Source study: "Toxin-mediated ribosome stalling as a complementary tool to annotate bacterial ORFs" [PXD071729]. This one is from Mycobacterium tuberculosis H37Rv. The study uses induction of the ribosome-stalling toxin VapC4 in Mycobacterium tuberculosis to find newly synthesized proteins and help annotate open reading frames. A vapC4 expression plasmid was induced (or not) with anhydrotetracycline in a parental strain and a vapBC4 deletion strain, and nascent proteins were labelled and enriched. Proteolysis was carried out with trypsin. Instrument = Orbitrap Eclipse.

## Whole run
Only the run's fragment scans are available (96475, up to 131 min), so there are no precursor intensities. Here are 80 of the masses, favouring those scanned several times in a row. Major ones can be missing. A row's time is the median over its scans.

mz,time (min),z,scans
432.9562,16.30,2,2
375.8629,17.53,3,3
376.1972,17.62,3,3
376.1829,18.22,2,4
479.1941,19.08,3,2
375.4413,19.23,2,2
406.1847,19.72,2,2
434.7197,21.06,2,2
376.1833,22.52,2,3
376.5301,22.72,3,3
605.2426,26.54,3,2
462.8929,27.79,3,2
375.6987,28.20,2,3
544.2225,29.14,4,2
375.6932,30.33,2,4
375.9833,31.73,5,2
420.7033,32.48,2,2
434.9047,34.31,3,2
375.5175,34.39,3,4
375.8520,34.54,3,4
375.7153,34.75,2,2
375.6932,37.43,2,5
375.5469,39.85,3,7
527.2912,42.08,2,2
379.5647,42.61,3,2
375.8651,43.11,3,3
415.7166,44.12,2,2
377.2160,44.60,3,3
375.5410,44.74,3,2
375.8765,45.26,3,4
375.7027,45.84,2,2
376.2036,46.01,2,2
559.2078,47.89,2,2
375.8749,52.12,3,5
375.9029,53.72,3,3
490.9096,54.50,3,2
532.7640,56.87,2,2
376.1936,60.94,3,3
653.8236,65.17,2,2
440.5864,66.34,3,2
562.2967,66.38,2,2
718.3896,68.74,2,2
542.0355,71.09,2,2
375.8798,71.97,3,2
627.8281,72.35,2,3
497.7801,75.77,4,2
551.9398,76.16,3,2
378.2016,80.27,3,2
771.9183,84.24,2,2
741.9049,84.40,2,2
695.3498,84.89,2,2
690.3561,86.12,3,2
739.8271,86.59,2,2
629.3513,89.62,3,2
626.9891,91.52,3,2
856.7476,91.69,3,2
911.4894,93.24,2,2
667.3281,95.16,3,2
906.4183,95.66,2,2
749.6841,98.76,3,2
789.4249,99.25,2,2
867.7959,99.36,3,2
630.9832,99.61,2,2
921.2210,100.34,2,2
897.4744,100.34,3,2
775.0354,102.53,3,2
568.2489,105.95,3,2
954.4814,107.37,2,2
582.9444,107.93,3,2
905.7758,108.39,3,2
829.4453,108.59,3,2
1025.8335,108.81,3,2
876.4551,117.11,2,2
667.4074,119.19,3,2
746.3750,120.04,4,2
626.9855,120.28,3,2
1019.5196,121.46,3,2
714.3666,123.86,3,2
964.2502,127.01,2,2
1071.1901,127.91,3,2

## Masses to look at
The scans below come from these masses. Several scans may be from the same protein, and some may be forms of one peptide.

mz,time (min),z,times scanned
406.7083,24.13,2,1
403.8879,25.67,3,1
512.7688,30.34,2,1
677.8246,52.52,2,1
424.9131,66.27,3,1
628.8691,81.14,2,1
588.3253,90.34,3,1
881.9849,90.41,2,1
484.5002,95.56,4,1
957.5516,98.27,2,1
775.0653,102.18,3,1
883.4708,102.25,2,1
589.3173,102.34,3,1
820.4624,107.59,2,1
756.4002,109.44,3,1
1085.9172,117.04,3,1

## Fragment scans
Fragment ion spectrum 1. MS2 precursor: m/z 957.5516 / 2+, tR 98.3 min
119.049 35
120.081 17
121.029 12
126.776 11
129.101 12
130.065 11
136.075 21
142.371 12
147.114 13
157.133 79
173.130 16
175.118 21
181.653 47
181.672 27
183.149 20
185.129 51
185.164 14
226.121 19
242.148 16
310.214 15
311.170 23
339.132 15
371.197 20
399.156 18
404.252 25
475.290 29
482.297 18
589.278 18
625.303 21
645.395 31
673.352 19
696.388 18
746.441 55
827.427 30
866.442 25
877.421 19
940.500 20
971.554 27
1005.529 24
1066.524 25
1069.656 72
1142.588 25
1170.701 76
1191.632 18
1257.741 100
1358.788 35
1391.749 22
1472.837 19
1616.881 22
Peak assignments: 129.101 (y1-H2O) | 147.114 (y1) | 157.133 (a2) | 185.129 (b2) | 242.148 (int GLA) | 404.252 (y4) | 475.290 (y5) | 482.297 (int PITGL) | 645.395 (y7) | 746.441 (y8) | 827.427 (b9-H2O) | 940.500 (b10-H2O) | 1069.656 (y11) | 1170.701 (y12) | 1257.741 (y13) | 1358.788 (y14) | 1472.837 (y15) | 1616.881 (y17)
Likeliest peptide: AILGSNTSTLPITGLATGVK
Conf.: 99%
Source protein: Probable fatty oxidation protein FadB (fadB, O53872)

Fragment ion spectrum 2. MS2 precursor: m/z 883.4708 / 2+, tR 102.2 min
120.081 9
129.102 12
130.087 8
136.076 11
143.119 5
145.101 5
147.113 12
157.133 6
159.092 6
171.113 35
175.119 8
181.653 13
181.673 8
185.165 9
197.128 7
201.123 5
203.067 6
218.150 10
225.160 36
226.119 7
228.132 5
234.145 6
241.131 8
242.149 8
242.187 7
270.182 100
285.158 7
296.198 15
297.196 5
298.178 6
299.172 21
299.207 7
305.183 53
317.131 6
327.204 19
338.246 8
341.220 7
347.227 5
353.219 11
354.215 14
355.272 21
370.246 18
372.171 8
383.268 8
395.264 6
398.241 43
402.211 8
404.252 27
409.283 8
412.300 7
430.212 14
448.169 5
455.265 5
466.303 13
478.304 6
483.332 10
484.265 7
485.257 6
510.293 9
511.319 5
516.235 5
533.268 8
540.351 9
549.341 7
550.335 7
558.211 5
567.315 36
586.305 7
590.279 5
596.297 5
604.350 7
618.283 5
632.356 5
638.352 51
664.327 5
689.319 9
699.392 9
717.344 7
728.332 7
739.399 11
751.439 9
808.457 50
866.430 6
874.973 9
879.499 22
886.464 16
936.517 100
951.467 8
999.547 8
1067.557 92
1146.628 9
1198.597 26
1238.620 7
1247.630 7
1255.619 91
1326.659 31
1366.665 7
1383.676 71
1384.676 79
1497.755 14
Peak assignments: 129.102 (y1-H2O) | 130.087 (y1-NH3) | 136.076 (imm. Y) | 143.119 (a2) | 147.113 (y1) | 171.113 (b2) | 201.123 (y2-NH3) | 218.150 (y2) | 242.149 (int LGA) | 242.187 (a3) | 270.182 (b3) | 299.172 (int LGAG) | 305.183 (y3) | 327.204 (int GVLG) | 341.220 (int VLGA) | 355.272 (a4) | 383.268 (b4) | 404.252 (y4) | 483.332 (a6) | 511.319 (b6) | 550.335 (b7-H2O) | 567.315 (y5) | 638.352 (y6) | 699.392 (b8) | 751.439 (y7) | 808.457 (y8) | 879.499 (y9) | 936.517 (y10) | 1067.557 (y11) | 1198.597 (y12) | 1255.619 (y13) | 1326.659 (y14) | 1383.676 (y15) | 1384.676 (y15 M+1)
Likeliest peptide: IGVLGAGMMGAGIAYVSAK
Conf.: 99%
Source protein: Probable fatty oxidation protein FadB (fadB, O53872)

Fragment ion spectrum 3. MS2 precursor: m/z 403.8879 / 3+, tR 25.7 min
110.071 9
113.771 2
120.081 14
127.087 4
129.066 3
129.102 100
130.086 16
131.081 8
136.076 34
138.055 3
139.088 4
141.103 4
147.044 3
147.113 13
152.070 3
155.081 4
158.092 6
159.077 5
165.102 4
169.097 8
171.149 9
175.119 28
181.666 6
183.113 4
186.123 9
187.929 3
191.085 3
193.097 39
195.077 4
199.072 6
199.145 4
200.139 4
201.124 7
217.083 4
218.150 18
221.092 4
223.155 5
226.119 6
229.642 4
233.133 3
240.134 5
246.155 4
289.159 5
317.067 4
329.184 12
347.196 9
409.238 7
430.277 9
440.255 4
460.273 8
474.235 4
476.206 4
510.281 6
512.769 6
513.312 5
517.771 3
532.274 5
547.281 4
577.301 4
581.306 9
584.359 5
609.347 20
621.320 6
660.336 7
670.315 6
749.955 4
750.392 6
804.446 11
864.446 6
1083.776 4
Peak assignments: 129.102 (y1-H2O) | 130.086 (y1-NH3) | 136.076 (imm. Y) | 147.113 (y1) | 169.097 (b2-NH3) | 186.123 (b2) | 200.139 (y2-H2O) | 201.124 (y2-NH3) | 218.150 (y2) | 226.119 (b3-NH3) | 329.184 (y3-H2O) | 347.196 (y3) | 460.273 (y4) | 512.769 (y9(2+)) | 532.274 (b10(2+)) | 804.446 (y7)
Likeliest peptide: GKGYSEKLEAK
Conf.: 99%
Source protein: Probable fatty oxidation protein FadB (fadB, O53872)

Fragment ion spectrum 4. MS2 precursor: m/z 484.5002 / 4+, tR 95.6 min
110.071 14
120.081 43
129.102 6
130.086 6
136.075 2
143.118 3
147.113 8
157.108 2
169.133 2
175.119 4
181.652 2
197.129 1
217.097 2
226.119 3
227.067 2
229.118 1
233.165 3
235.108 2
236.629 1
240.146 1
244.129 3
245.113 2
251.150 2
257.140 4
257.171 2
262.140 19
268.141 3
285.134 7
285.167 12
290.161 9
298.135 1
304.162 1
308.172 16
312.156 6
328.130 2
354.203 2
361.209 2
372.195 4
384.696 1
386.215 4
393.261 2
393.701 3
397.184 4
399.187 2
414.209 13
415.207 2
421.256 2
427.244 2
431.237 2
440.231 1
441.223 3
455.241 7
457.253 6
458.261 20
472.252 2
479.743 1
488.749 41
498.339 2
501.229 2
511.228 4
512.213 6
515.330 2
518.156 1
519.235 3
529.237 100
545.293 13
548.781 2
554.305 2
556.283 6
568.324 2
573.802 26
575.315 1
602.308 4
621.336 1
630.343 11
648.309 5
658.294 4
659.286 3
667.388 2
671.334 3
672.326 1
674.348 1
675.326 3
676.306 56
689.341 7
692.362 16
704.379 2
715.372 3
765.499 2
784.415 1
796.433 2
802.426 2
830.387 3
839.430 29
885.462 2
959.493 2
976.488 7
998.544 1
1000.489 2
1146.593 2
Peak assignments: 110.071 (imm. H) | 120.081 (imm. F) | 129.102 (y1-H2O) | 130.086 (y1-NH3) | 147.113 (y1) | 169.133 (int PV-CO) | 197.129 (int PV) | 217.097 (int FS-H2O) | 235.108 (int FS) | 244.129 (y2-H2O) | 245.113 (y2-NH3) | 251.150 (int IH) | 257.140 (int HF-CO) | 257.171 (a2) | 262.140 (y2) | 268.141 (b2-NH3) | 285.134 (int HF) | 285.167 (b2) | 308.172 (int GIH) | 312.156 (int PVD) | 361.209 (y3) | 386.215 (a3) | 397.184 (b3-NH3) | 399.187 (int SPVD) | 414.209 (b3) | 421.256 (int IGIH) | 455.241 (int GIHF) | 458.261 (y4) | 479.743 (y8-H2O(2+)) | 488.749 (y8(2+)) | 511.228 (b4-H2O) | 512.213 (b4-NH3) | 519.235 (int HFFS) | 529.237 (b4) | 545.293 (y5) | 548.781 (b9(2+)) | 573.802 (y10(2+)) | 621.336 (y11-H2O(2+)) | 630.343 (y11(2+)) | 648.309 (a5) | 658.294 (b5-H2O) | 674.348 (y6-H2O) | 676.306 (b5) | 692.362 (y6) | 839.430 (y7) | 959.493 (b8) | 976.488 (y8) | 1146.593 (y10)
Likeliest peptide: RQEDFIGIHFFSPVDK
Conf.: 99%
Source protein: Probable fatty oxidation protein FadB (fadB, O53872)

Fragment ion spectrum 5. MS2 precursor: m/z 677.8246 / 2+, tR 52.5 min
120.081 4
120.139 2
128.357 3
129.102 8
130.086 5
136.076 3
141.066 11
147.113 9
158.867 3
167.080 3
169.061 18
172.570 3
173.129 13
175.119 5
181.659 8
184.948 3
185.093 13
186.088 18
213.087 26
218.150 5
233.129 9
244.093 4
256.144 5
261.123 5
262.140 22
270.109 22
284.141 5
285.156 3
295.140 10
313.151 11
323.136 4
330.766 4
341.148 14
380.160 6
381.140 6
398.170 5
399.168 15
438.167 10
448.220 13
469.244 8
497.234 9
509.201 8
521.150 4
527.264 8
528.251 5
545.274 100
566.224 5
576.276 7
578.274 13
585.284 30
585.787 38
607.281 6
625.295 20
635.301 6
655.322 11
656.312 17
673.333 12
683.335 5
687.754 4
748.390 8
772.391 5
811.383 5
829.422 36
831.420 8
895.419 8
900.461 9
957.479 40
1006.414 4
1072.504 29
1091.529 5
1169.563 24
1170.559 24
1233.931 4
Peak assignments: 129.102 (y1-H2O) | 130.086 (y1-NH3) | 147.113 (y1) | 169.061 (b2-NH3) | 185.093 (int PD-CO) | 186.088 (b2) | 213.087 (int PD) | 244.093 (int DGA) | 256.144 (int PW-CO) | 262.140 (y2) | 270.109 (int PDG) | 284.141 (int PW) | 285.156 (int GVQ) | 341.148 (int PDGA) | 380.160 (b4-H2O) | 381.140 (b4-NH3) | 398.170 (b4) | 399.168 (int PWD) | 438.167 (b5-NH3) | 448.220 (y3) | 497.234 (int PDGAGV) | 509.201 (b6-NH3) | 527.264 (y4-H2O) | 528.251 (y4-NH3) | 545.274 (y4) | 566.224 (b7-NH3) | 576.276 (y11-H2O(2+)) | 585.284 (y11(2+)) | 585.787 (y11(2+) M+1) | 655.322 (y5-H2O) | 656.312 (y5-NH3) | 673.333 (y5) | 829.422 (y7) | 900.461 (y8) | 957.479 (y9) | 1072.504 (y10) | 1169.563 (y11) | 1170.559 (y11 M+1)
Likeliest peptide: ANPDGAGVQPWDK
Conf.: 99%
Source protein: Probable fatty oxidation protein FadB (fadB, O53872)

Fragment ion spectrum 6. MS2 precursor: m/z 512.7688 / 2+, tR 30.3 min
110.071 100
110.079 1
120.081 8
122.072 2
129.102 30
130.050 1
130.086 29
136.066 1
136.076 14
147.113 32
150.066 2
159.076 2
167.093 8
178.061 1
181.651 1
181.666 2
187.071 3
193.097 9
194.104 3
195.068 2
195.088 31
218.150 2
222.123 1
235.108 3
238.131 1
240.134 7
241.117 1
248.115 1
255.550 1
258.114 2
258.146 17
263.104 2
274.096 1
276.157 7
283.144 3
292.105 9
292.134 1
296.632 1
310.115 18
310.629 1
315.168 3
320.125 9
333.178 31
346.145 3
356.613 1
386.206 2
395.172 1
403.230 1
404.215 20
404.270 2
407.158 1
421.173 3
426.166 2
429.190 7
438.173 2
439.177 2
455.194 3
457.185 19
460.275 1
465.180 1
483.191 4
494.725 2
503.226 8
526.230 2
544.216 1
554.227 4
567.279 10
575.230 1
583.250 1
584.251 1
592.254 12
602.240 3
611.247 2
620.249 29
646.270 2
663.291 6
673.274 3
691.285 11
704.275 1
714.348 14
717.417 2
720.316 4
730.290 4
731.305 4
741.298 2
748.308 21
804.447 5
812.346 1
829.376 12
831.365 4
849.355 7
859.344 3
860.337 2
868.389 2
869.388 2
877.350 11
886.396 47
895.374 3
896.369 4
Against scan 3, the neutral mass is about 185.12 Da lighter. Recurring here: scan 3's y1, y2, y4 and y7.
Peak assignments: 129.102 (y1-H2O) | 130.086 (y1-NH3) | 136.076 (imm. Y) | 147.113 (y1) | 193.097 (a2) | 218.150 (y2) | 460.275 (y4) | 717.417 (y6) | 804.447 (y7)
Likeliest peptide: GYSEKLEAK
Conf.: 90%
Source protein: Probable fatty oxidation protein FadB (fadB, O53872)
Probably mixed in: HGDFYAGEK/2 at m/z 512.23, with 195.088 (b2) | 276.157 (y2) | 310.115 (b3) | 333.178 (y3) | 404.215 (y4) | 457.185 (b4) | 567.279 (y5) | 620.249 (b5) | 691.285 (b6) | 714.348 (y6) | 748.308 (b7) | 829.376 (y7) | 877.350 (b8) | 886.396 (y8)

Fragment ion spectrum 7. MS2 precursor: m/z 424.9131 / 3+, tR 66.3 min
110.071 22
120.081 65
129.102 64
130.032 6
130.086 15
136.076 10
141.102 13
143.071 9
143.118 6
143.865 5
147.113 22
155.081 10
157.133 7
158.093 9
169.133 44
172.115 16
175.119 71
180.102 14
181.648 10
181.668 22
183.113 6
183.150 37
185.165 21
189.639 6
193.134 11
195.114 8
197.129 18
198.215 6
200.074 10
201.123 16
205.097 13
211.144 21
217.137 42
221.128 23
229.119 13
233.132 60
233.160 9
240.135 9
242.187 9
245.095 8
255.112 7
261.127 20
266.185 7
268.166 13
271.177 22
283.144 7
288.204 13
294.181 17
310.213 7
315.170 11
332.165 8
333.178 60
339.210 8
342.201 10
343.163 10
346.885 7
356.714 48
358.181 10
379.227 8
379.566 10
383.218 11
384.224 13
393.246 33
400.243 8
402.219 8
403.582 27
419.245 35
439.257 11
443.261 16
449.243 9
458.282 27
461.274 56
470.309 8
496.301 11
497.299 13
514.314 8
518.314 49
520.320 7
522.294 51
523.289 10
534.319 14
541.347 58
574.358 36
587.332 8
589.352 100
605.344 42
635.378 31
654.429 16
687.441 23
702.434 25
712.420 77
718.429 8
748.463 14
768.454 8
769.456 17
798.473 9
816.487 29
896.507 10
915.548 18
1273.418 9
Peak assignments: 129.102 (y1-H2O) | 130.086 (y1-NH3) | 147.113 (y1) | 245.095 (b2) | 294.181 (b3-CH4SO) | 315.170 (y3-H2O) | 333.178 (y3) | 358.181 (b3) | 403.582 (p-CH4SO(3+)) | 443.261 (y4-H2O) | 458.282 (y8(2+)) | 461.274 (y4) | 522.294 (b5-CH4SO) | 574.358 (y5) | 635.378 (b6-CH4SO) | 687.441 (y6) | 748.463 (b7-CH4SO) | 798.473 (y7-H2O) | 816.487 (y7) | 915.548 (y8)
Likeliest peptide: M[Oxidation]PLVEIIKGEK
Conf.: 99%
Source protein: Probable fatty oxidation protein FadB (fadB, O53872)
Probably mixed in: M[Oxidation]LAVMLR/2 at m/z 425.24, with 175.119 (y1) | 261.127 (b2) | 288.204 (y2) | 332.165 (b3) | 419.245 (y3) | 518.314 (y4) | 589.352 (y5) | 702.434 (y6)

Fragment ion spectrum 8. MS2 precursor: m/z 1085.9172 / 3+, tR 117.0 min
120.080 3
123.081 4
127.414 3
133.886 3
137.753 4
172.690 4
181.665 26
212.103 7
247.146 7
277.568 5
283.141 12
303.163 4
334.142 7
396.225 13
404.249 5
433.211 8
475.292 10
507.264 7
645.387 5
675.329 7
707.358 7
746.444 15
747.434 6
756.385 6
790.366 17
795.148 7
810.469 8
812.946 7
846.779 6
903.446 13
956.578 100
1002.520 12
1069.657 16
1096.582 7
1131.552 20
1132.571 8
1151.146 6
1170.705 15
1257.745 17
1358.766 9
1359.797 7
Relative to scan 1, this peptide measures about 1341.64 Da heavier. Shared peaks include that scan's y4, y5, y7, y8, y11, y12, y13 and y14.
Peak assignments: 120.080 (imm. F) | 212.103 (int PN) | 247.146 (b2) | 283.141 (int PNA) | 334.142 (int FGE) | 396.225 (int PNAI) | 404.249 (y4) | 433.211 (b4) | 475.292 (y5) | 645.387 (y7) | 675.329 (b6) | 746.444 (y8) | 790.366 (b7) | 903.446 (b8) | 956.578 (y10) | 1002.520 (b9) | 1069.657 (y11) | 1131.552 (b10) | 1170.705 (y12) | 1257.745 (y13) | 1358.766 (y14)
Likeliest peptide: VFGEIEDIVEPNAILGSNTSTLPITGLATGVK
Conf.: 99%
Source protein: Probable fatty oxidation protein FadB (fadB, O53872)

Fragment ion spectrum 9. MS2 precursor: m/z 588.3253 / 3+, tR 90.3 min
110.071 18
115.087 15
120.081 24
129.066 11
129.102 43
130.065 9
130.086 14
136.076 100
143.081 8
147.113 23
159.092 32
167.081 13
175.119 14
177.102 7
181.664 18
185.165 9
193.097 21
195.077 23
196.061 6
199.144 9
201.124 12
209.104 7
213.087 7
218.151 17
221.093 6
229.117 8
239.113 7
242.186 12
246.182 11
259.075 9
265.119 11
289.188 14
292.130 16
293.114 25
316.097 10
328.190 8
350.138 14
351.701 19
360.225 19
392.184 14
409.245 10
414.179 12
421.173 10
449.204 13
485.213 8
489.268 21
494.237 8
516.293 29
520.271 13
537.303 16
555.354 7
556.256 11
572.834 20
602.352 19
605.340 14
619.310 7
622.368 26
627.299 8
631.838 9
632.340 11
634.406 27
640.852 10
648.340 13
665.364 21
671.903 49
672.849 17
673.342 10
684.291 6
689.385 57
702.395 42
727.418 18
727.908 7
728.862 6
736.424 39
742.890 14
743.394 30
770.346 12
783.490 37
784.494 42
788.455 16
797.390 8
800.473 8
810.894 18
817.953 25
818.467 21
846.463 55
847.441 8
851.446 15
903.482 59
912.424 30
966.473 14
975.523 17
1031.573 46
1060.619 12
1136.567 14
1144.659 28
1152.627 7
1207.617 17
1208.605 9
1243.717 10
Peak assignments: 129.066 (b2) | 129.102 (y1-H2O) | 130.086 (y1-NH3) | 136.076 (imm. Y) | 147.113 (y1) | 193.097 (int GY-CO) | 199.144 (int VV) | 201.124 (y2-NH3) | 218.151 (y2) | 221.093 (int GY) | 229.117 (int EV) | 242.186 (int LK) | 265.119 (int YE-CO) | 289.188 (y3) | 292.130 (b3) | 293.114 (int YE) | 328.190 (int EVV) | 350.138 (int GYE) | 360.225 (y4) | 392.184 (int YEV) | 421.173 (b4) | 449.204 (int GYEV) | 489.268 (y5) | 516.293 (y10(2+)) | 572.834 (y11(2+)) | 602.352 (y6) | 619.310 (b6) | 622.368 (y12(2+)) | 671.903 (y13(2+)) | 689.385 (y7) | 727.418 (y14-H2O(2+)) | 727.908 (y14-NH3(2+)) | 736.424 (y14(2+)) | 788.455 (y8) | 817.953 (y15(2+)) | 846.463 (y16(2+)) | 903.482 (y9) | 975.523 (b9) | 1031.573 (y10) | 1144.659 (y11)
Likeliest peptide: AGYEVVLKDVSLEAAAK
Conf.: 99%
Source protein: Probable fatty oxidation protein FadB (fadB, O53872)
Probably mixed in: AAFEHAGLDWQQYVK/3 at m/z 588.29, with 143.081 (b2) | 246.182 (y2) | 409.245 (y3) | 537.303 (y4) | 556.256 (b5) | 665.364 (y5) | 851.446 (y6) | 912.424 (b9) | 966.473 (y7) | 1207.617 (y10)

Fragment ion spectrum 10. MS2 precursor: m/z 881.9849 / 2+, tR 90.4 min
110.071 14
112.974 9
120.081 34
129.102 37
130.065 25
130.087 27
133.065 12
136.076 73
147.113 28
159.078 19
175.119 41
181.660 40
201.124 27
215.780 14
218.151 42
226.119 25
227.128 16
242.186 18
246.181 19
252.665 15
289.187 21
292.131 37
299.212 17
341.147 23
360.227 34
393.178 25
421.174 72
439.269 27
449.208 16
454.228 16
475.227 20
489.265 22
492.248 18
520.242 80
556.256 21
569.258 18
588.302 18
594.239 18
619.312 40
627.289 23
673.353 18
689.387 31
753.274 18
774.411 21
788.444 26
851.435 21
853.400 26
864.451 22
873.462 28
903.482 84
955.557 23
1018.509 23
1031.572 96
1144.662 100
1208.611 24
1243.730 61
Same neutral mass as scan 9, at another charge and at about the same time. Recurring here: that scan's y3, y4, y5, y7, y8, y9, y10 and y11.
Peak assignments: 129.102 (y1-H2O) | 130.087 (y1-NH3) | 136.076 (imm. Y) | 147.113 (y1) | 201.124 (y2-NH3) | 218.151 (y2) | 242.186 (int LK) | 289.187 (y3) | 292.131 (b3) | 360.227 (y4) | 393.178 (a4) | 421.174 (b4) | 449.208 (int GYEV) | 489.265 (y5) | 492.248 (a5) | 520.242 (b5) | 619.312 (b6) | 689.387 (y7) | 788.444 (y8) | 873.462 (p-NH3(2+)) | 903.482 (y9) | 1031.572 (y10) | 1144.662 (y11) | 1243.730 (y12)
Likeliest peptide: AGYEVVLKDVSLEAAAK
Conf.: 99%
Source protein: Probable fatty oxidation protein FadB (fadB, O53872)

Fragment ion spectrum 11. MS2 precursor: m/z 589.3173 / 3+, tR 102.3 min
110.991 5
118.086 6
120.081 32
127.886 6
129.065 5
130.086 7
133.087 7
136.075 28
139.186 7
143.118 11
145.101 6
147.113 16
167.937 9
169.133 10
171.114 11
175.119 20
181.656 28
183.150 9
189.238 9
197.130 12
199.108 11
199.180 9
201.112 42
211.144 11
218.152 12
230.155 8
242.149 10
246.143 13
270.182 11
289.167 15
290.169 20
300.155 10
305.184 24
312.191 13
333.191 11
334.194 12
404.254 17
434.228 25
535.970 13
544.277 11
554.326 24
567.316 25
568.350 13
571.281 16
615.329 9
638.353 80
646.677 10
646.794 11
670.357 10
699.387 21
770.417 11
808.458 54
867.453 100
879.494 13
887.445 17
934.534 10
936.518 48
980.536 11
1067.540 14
Same neutral mass as scan 2, at another charge and at about the same time. Shared peaks include that scan's y2, y3, y4, y5, y6, y8, y9 and y10.
Peak assignments: 129.065 (int GA) | 130.086 (y1-NH3) | 136.075 (imm. Y) | 143.118 (a2) | 147.113 (y1) | 171.114 (b2) | 218.152 (y2) | 242.149 (int LGA) | 270.182 (b3) | 305.184 (y3) | 404.254 (y4) | 567.316 (y5) | 568.350 (b7) | 638.353 (y6) | 699.387 (b8) | 808.458 (y8) | 879.494 (y9) | 887.445 (b10) | 936.518 (y10)
Likeliest peptide: IGVLGAGMMGAGIAYVSAK
Conf.: 99%
Source protein: Probable fatty oxidation protein FadB (fadB, O53872)

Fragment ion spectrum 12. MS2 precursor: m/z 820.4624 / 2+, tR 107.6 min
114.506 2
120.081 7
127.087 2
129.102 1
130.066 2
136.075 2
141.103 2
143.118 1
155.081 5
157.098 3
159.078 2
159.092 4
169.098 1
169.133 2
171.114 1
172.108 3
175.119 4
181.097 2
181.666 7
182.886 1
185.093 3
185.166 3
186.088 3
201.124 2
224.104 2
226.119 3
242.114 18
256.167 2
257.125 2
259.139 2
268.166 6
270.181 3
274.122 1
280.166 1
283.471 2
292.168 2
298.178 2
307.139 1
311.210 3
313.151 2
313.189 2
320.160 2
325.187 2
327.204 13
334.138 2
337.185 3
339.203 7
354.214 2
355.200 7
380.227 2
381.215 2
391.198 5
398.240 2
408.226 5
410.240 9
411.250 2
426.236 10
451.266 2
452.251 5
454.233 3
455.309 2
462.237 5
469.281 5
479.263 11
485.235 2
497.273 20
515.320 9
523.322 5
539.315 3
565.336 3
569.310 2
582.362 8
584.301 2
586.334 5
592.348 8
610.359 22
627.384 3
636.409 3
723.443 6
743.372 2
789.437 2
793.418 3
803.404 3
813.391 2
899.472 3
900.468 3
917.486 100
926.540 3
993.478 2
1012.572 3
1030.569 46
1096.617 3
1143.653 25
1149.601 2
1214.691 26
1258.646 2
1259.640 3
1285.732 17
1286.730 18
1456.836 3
Peak assignments: 120.081 (imm. F) | 127.087 (int PG-CO) | 143.118 (int GL-CO) | 155.081 (int PG) | 157.098 (a2) | 171.114 (int GL) | 175.119 (y1) | 185.093 (b2) | 224.104 (b3-H2O) | 242.114 (b3) | 256.167 (int LAA) | 268.166 (int PGL) | 280.166 (int LPS-H2O) | 298.178 (int LPS) | 313.189 (int GLAA) | 327.204 (a4) | 337.185 (b4-H2O) | 339.203 (int PGLA) | 355.200 (b4) | 398.240 (a5) | 408.226 (b5-H2O) | 410.240 (int PGLAA) | 426.236 (b5) | 469.281 (a6) | 479.263 (b6-H2O) | 497.273 (b6) | 523.322 (int PGLAAI) | 569.310 (y5-NH3) | 582.362 (a7) | 586.334 (y5) | 592.348 (b7-H2O) | 610.359 (b7) | 723.443 (b8) | 803.404 (y7-NH3) | 899.472 (y8-H2O) | 900.468 (y8-NH3) | 917.486 (y8) | 1030.569 (y9) | 1143.653 (y10) | 1214.691 (y11) | 1285.732 (y12) | 1286.730 (y12 M+1)
Likeliest peptide: SPGLAAILPSFPSNLR
Conf.: 99%
Source protein: Probable fatty oxidation protein FadB (fadB, O53872)

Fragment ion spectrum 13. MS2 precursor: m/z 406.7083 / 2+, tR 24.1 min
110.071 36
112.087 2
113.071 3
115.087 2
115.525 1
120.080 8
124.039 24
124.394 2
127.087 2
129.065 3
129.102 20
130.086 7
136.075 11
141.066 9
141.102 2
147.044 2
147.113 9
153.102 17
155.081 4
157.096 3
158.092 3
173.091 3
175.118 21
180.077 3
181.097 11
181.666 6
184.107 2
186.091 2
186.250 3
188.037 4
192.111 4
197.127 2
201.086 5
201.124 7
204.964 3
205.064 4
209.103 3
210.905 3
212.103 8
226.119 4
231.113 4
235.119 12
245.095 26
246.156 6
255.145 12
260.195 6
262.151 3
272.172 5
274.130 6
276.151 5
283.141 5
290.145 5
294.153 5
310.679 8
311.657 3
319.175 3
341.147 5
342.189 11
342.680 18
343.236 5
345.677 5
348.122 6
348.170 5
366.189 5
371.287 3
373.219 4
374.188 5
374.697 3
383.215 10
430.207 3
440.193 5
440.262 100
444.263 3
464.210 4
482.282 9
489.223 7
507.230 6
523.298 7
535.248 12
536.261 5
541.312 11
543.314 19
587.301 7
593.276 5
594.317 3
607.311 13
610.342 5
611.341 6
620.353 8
Peak assignments: 112.087 (imm. R-NH3) | 129.065 (b2) | 158.092 (y1-NH3) | 175.118 (y1) | 226.119 (b3) | 255.145 (y2-NH3) | 272.172 (y2) | 294.153 (y5(2+)) | 310.679 (y6-CH4SO(2+)) | 342.680 (y6(2+)) | 440.262 (y4) | 523.298 (y5-CH4SO) | 587.301 (y5) | 620.353 (y6-CH4SO)
Likeliest peptide: GAPM[Oxidation]PAPR
Conf.: 98%
Source protein: Probable fatty oxidation protein FadB (fadB, O53872)
Probably mixed in: HPGGASVQVHAR/3 at m/z 405.88, with 235.119 (b2) | 246.156 (y2) | 383.215 (y3) | 482.282 (y4) | 507.230 (b6) | 610.342 (y5)

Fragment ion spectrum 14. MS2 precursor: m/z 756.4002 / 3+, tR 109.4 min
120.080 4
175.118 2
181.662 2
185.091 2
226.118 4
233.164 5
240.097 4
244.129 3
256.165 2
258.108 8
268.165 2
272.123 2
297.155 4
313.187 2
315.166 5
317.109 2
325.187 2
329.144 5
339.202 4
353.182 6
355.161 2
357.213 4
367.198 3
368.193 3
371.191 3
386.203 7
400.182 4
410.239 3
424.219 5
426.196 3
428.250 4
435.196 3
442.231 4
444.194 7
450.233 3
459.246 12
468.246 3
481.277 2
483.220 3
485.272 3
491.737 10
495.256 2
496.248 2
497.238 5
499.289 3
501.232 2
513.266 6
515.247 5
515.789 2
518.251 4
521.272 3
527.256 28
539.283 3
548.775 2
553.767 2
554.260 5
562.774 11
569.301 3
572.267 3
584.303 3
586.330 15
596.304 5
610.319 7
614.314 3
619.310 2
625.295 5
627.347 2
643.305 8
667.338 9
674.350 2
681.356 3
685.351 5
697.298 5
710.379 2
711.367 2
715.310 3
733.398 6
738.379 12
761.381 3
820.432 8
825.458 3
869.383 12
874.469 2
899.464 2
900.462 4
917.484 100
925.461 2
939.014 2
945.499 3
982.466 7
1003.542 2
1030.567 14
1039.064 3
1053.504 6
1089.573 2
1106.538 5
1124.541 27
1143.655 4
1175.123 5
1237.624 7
Against scan 12, the neutral mass is about 627.27 Da heavier. Recurring here: that scan's y1, y5, y8, y9 and y10. Shifted by that mass: that scan's b3 to 869.383 (b10 here), b4 to 982.466 (b11 here), b5 to 1053.504 (b12 here), b6 to 1124.541 (b13 here), b7 to 1237.624 (b14 here).
Peak assignments: 120.080 (imm. F) | 175.118 (y1) | 185.091 (int PS) | 256.165 (int LAA) | 268.165 (int PGL) | 272.123 (int PSS) | 297.155 (int SNL-H2O) | 313.187 (int GLAA) | 315.166 (int SNL) | 329.144 (int SSPG) | 339.202 (int PGLA) | 410.239 (int PGLAA) | 426.196 (int PSSPG) | 444.194 (b5) | 459.246 (y8(2+)) | 497.238 (int PGGTPS) | 515.789 (y9(2+)) | 539.283 (int PSSPGL) | 569.301 (y5-NH3) | 586.330 (y5) | 697.298 (b8-H2O) | 715.310 (b8) | 733.398 (y6) | 820.432 (y7) | 869.383 (b10) | 900.462 (y8-NH3) | 917.484 (y8) | 982.466 (b11) | 1030.567 (y9) | 1053.504 (b12) | 1106.538 (b13-H2O) | 1124.541 (b13) | 1143.655 (y10) | 1237.624 (b14)
Likeliest peptide: MPGGTPSSPGLAAILPSFPSNLR
Conf.: 98%
Source protein: Probable fatty oxidation protein FadB (fadB, O53872)

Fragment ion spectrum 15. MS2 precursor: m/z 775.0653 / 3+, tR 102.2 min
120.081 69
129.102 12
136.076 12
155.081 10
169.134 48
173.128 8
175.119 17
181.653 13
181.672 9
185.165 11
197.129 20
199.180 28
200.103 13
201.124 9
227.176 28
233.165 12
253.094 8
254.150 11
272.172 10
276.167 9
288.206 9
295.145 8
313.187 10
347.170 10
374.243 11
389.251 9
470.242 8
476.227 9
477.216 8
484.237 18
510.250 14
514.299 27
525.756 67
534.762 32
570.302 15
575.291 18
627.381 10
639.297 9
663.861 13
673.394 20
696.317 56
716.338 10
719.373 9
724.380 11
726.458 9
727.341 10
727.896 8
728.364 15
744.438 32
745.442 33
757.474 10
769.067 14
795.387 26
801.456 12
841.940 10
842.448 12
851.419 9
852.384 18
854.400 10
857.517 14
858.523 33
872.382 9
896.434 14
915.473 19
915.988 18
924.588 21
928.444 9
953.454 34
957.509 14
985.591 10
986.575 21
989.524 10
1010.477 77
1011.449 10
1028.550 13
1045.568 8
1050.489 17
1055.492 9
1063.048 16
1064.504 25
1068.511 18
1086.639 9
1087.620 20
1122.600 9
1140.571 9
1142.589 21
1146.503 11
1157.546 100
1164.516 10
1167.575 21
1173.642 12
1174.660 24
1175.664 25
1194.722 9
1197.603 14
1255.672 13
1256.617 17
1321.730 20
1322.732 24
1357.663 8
Peak assignments: 120.081 (imm. F) | 129.102 (y1-H2O) | 200.103 (b2) | 347.170 (b3) | 374.243 (y4) | 476.227 (b4-H2O) | 477.216 (b4-NH3) | 663.861 (y14(2+)) | 719.373 (y15-NH3(2+)) | 727.896 (y15(2+)) | 769.067 (p-H2O(3+)) | 841.940 (y17(2+)) | 842.448 (y17(2+) M+1) | 851.419 (b7-H2O) | 852.384 (b7-NH3) | 915.473 (y18(2+)) | 957.509 (y10) | 1028.550 (y11) | 1050.489 (b9-H2O) | 1068.511 (b9) | 1142.589 (y12) | 1255.672 (y13)
Likeliest peptide: QAFFFDLQAINAGGSRPEGIGK
Conf.: 99%
Source protein: Probable fatty oxidation protein FadB (fadB, O53872)

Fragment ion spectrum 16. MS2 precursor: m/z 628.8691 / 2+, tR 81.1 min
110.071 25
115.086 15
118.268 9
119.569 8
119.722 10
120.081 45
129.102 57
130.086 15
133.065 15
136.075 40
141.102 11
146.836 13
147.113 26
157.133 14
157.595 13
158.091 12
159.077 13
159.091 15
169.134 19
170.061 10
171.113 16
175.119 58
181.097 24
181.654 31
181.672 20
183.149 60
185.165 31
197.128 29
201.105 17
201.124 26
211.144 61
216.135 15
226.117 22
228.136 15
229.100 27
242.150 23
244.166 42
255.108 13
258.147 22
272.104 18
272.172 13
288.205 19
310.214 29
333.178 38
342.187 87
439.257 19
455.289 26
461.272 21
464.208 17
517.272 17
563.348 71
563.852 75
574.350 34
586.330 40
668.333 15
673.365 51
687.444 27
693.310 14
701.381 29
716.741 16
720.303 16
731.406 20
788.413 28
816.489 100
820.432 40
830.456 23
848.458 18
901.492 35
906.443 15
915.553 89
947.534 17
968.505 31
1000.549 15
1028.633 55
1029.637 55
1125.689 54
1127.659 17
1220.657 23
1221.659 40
Against scan 7, this peptide measures about 15.99 Da lighter. Shared peaks include scan 7's y1, y3, y4, y5, y6, y7 and y8. Moved by the same mass: scan 7's b2 to 229.100, b3 to 342.187.
Peak assignments: 129.102 (y1-H2O) | 130.086 (y1-NH3) | 147.113 (y1) | 201.105 (a2) | 229.100 (b2) | 258.147 (y2-H2O) | 310.214 (int PLV) | 333.178 (y3) | 342.187 (b3) | 439.257 (int PLVE) | 455.289 (int LVEI) | 461.272 (y4) | 563.348 (y10(2+)) | 563.852 (y10(2+) M+1) | 574.350 (y5) | 687.444 (y6) | 816.489 (y7) | 915.553 (y8) | 1028.633 (y9) | 1029.637 (y9 M+1) | 1125.689 (y10)
Likeliest peptide: MPLVEIIKGEK
Conf.: 99%
Source protein: Probable fatty oxidation protein FadB (fadB, O53872)

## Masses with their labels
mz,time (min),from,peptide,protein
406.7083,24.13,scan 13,GAPM[Oxidation]PAPR,fadB
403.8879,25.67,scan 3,GKGYSEKLEAK,fadB
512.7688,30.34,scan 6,GYSEKLEAK,fadB
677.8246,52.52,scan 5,ANPDGAGVQPWDK,fadB
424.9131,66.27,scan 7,M[Oxidation]PLVEIIKGEK,fadB
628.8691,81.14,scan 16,MPLVEIIKGEK,fadB
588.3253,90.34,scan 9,AGYEVVLKDVSLEAAAK,fadB
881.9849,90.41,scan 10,AGYEVVLKDVSLEAAAK,fadB
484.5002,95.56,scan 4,RQEDFIGIHFFSPVDK,fadB
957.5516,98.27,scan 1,AILGSNTSTLPITGLATGVK,fadB
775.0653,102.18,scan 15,QAFFFDLQAINAGGSRPEGIGK,fadB
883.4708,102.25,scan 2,IGVLGAGMMGAGIAYVSAK,fadB
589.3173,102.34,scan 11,IGVLGAGMMGAGIAYVSAK,fadB
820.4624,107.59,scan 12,SPGLAAILPSFPSNLR,fadB
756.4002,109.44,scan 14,MPGGTPSSPGLAAILPSFPSNLR,fadB
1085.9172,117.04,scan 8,VFGEIEDIVEPNAILGSNTSTLPITGLATGVK,fadB

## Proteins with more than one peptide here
- Scans 1, 2, 3, 4, 5, 6, 7, 8, 9, 10, 11, 12, 13, 14, 15 and 16: 13 peptides of Probable fatty oxidation protein FadB (fadB, O53872). These scans cover residues 211-223, 228-250, 255-262, 301-322, 328-374 and 422-480 of its 720 residues.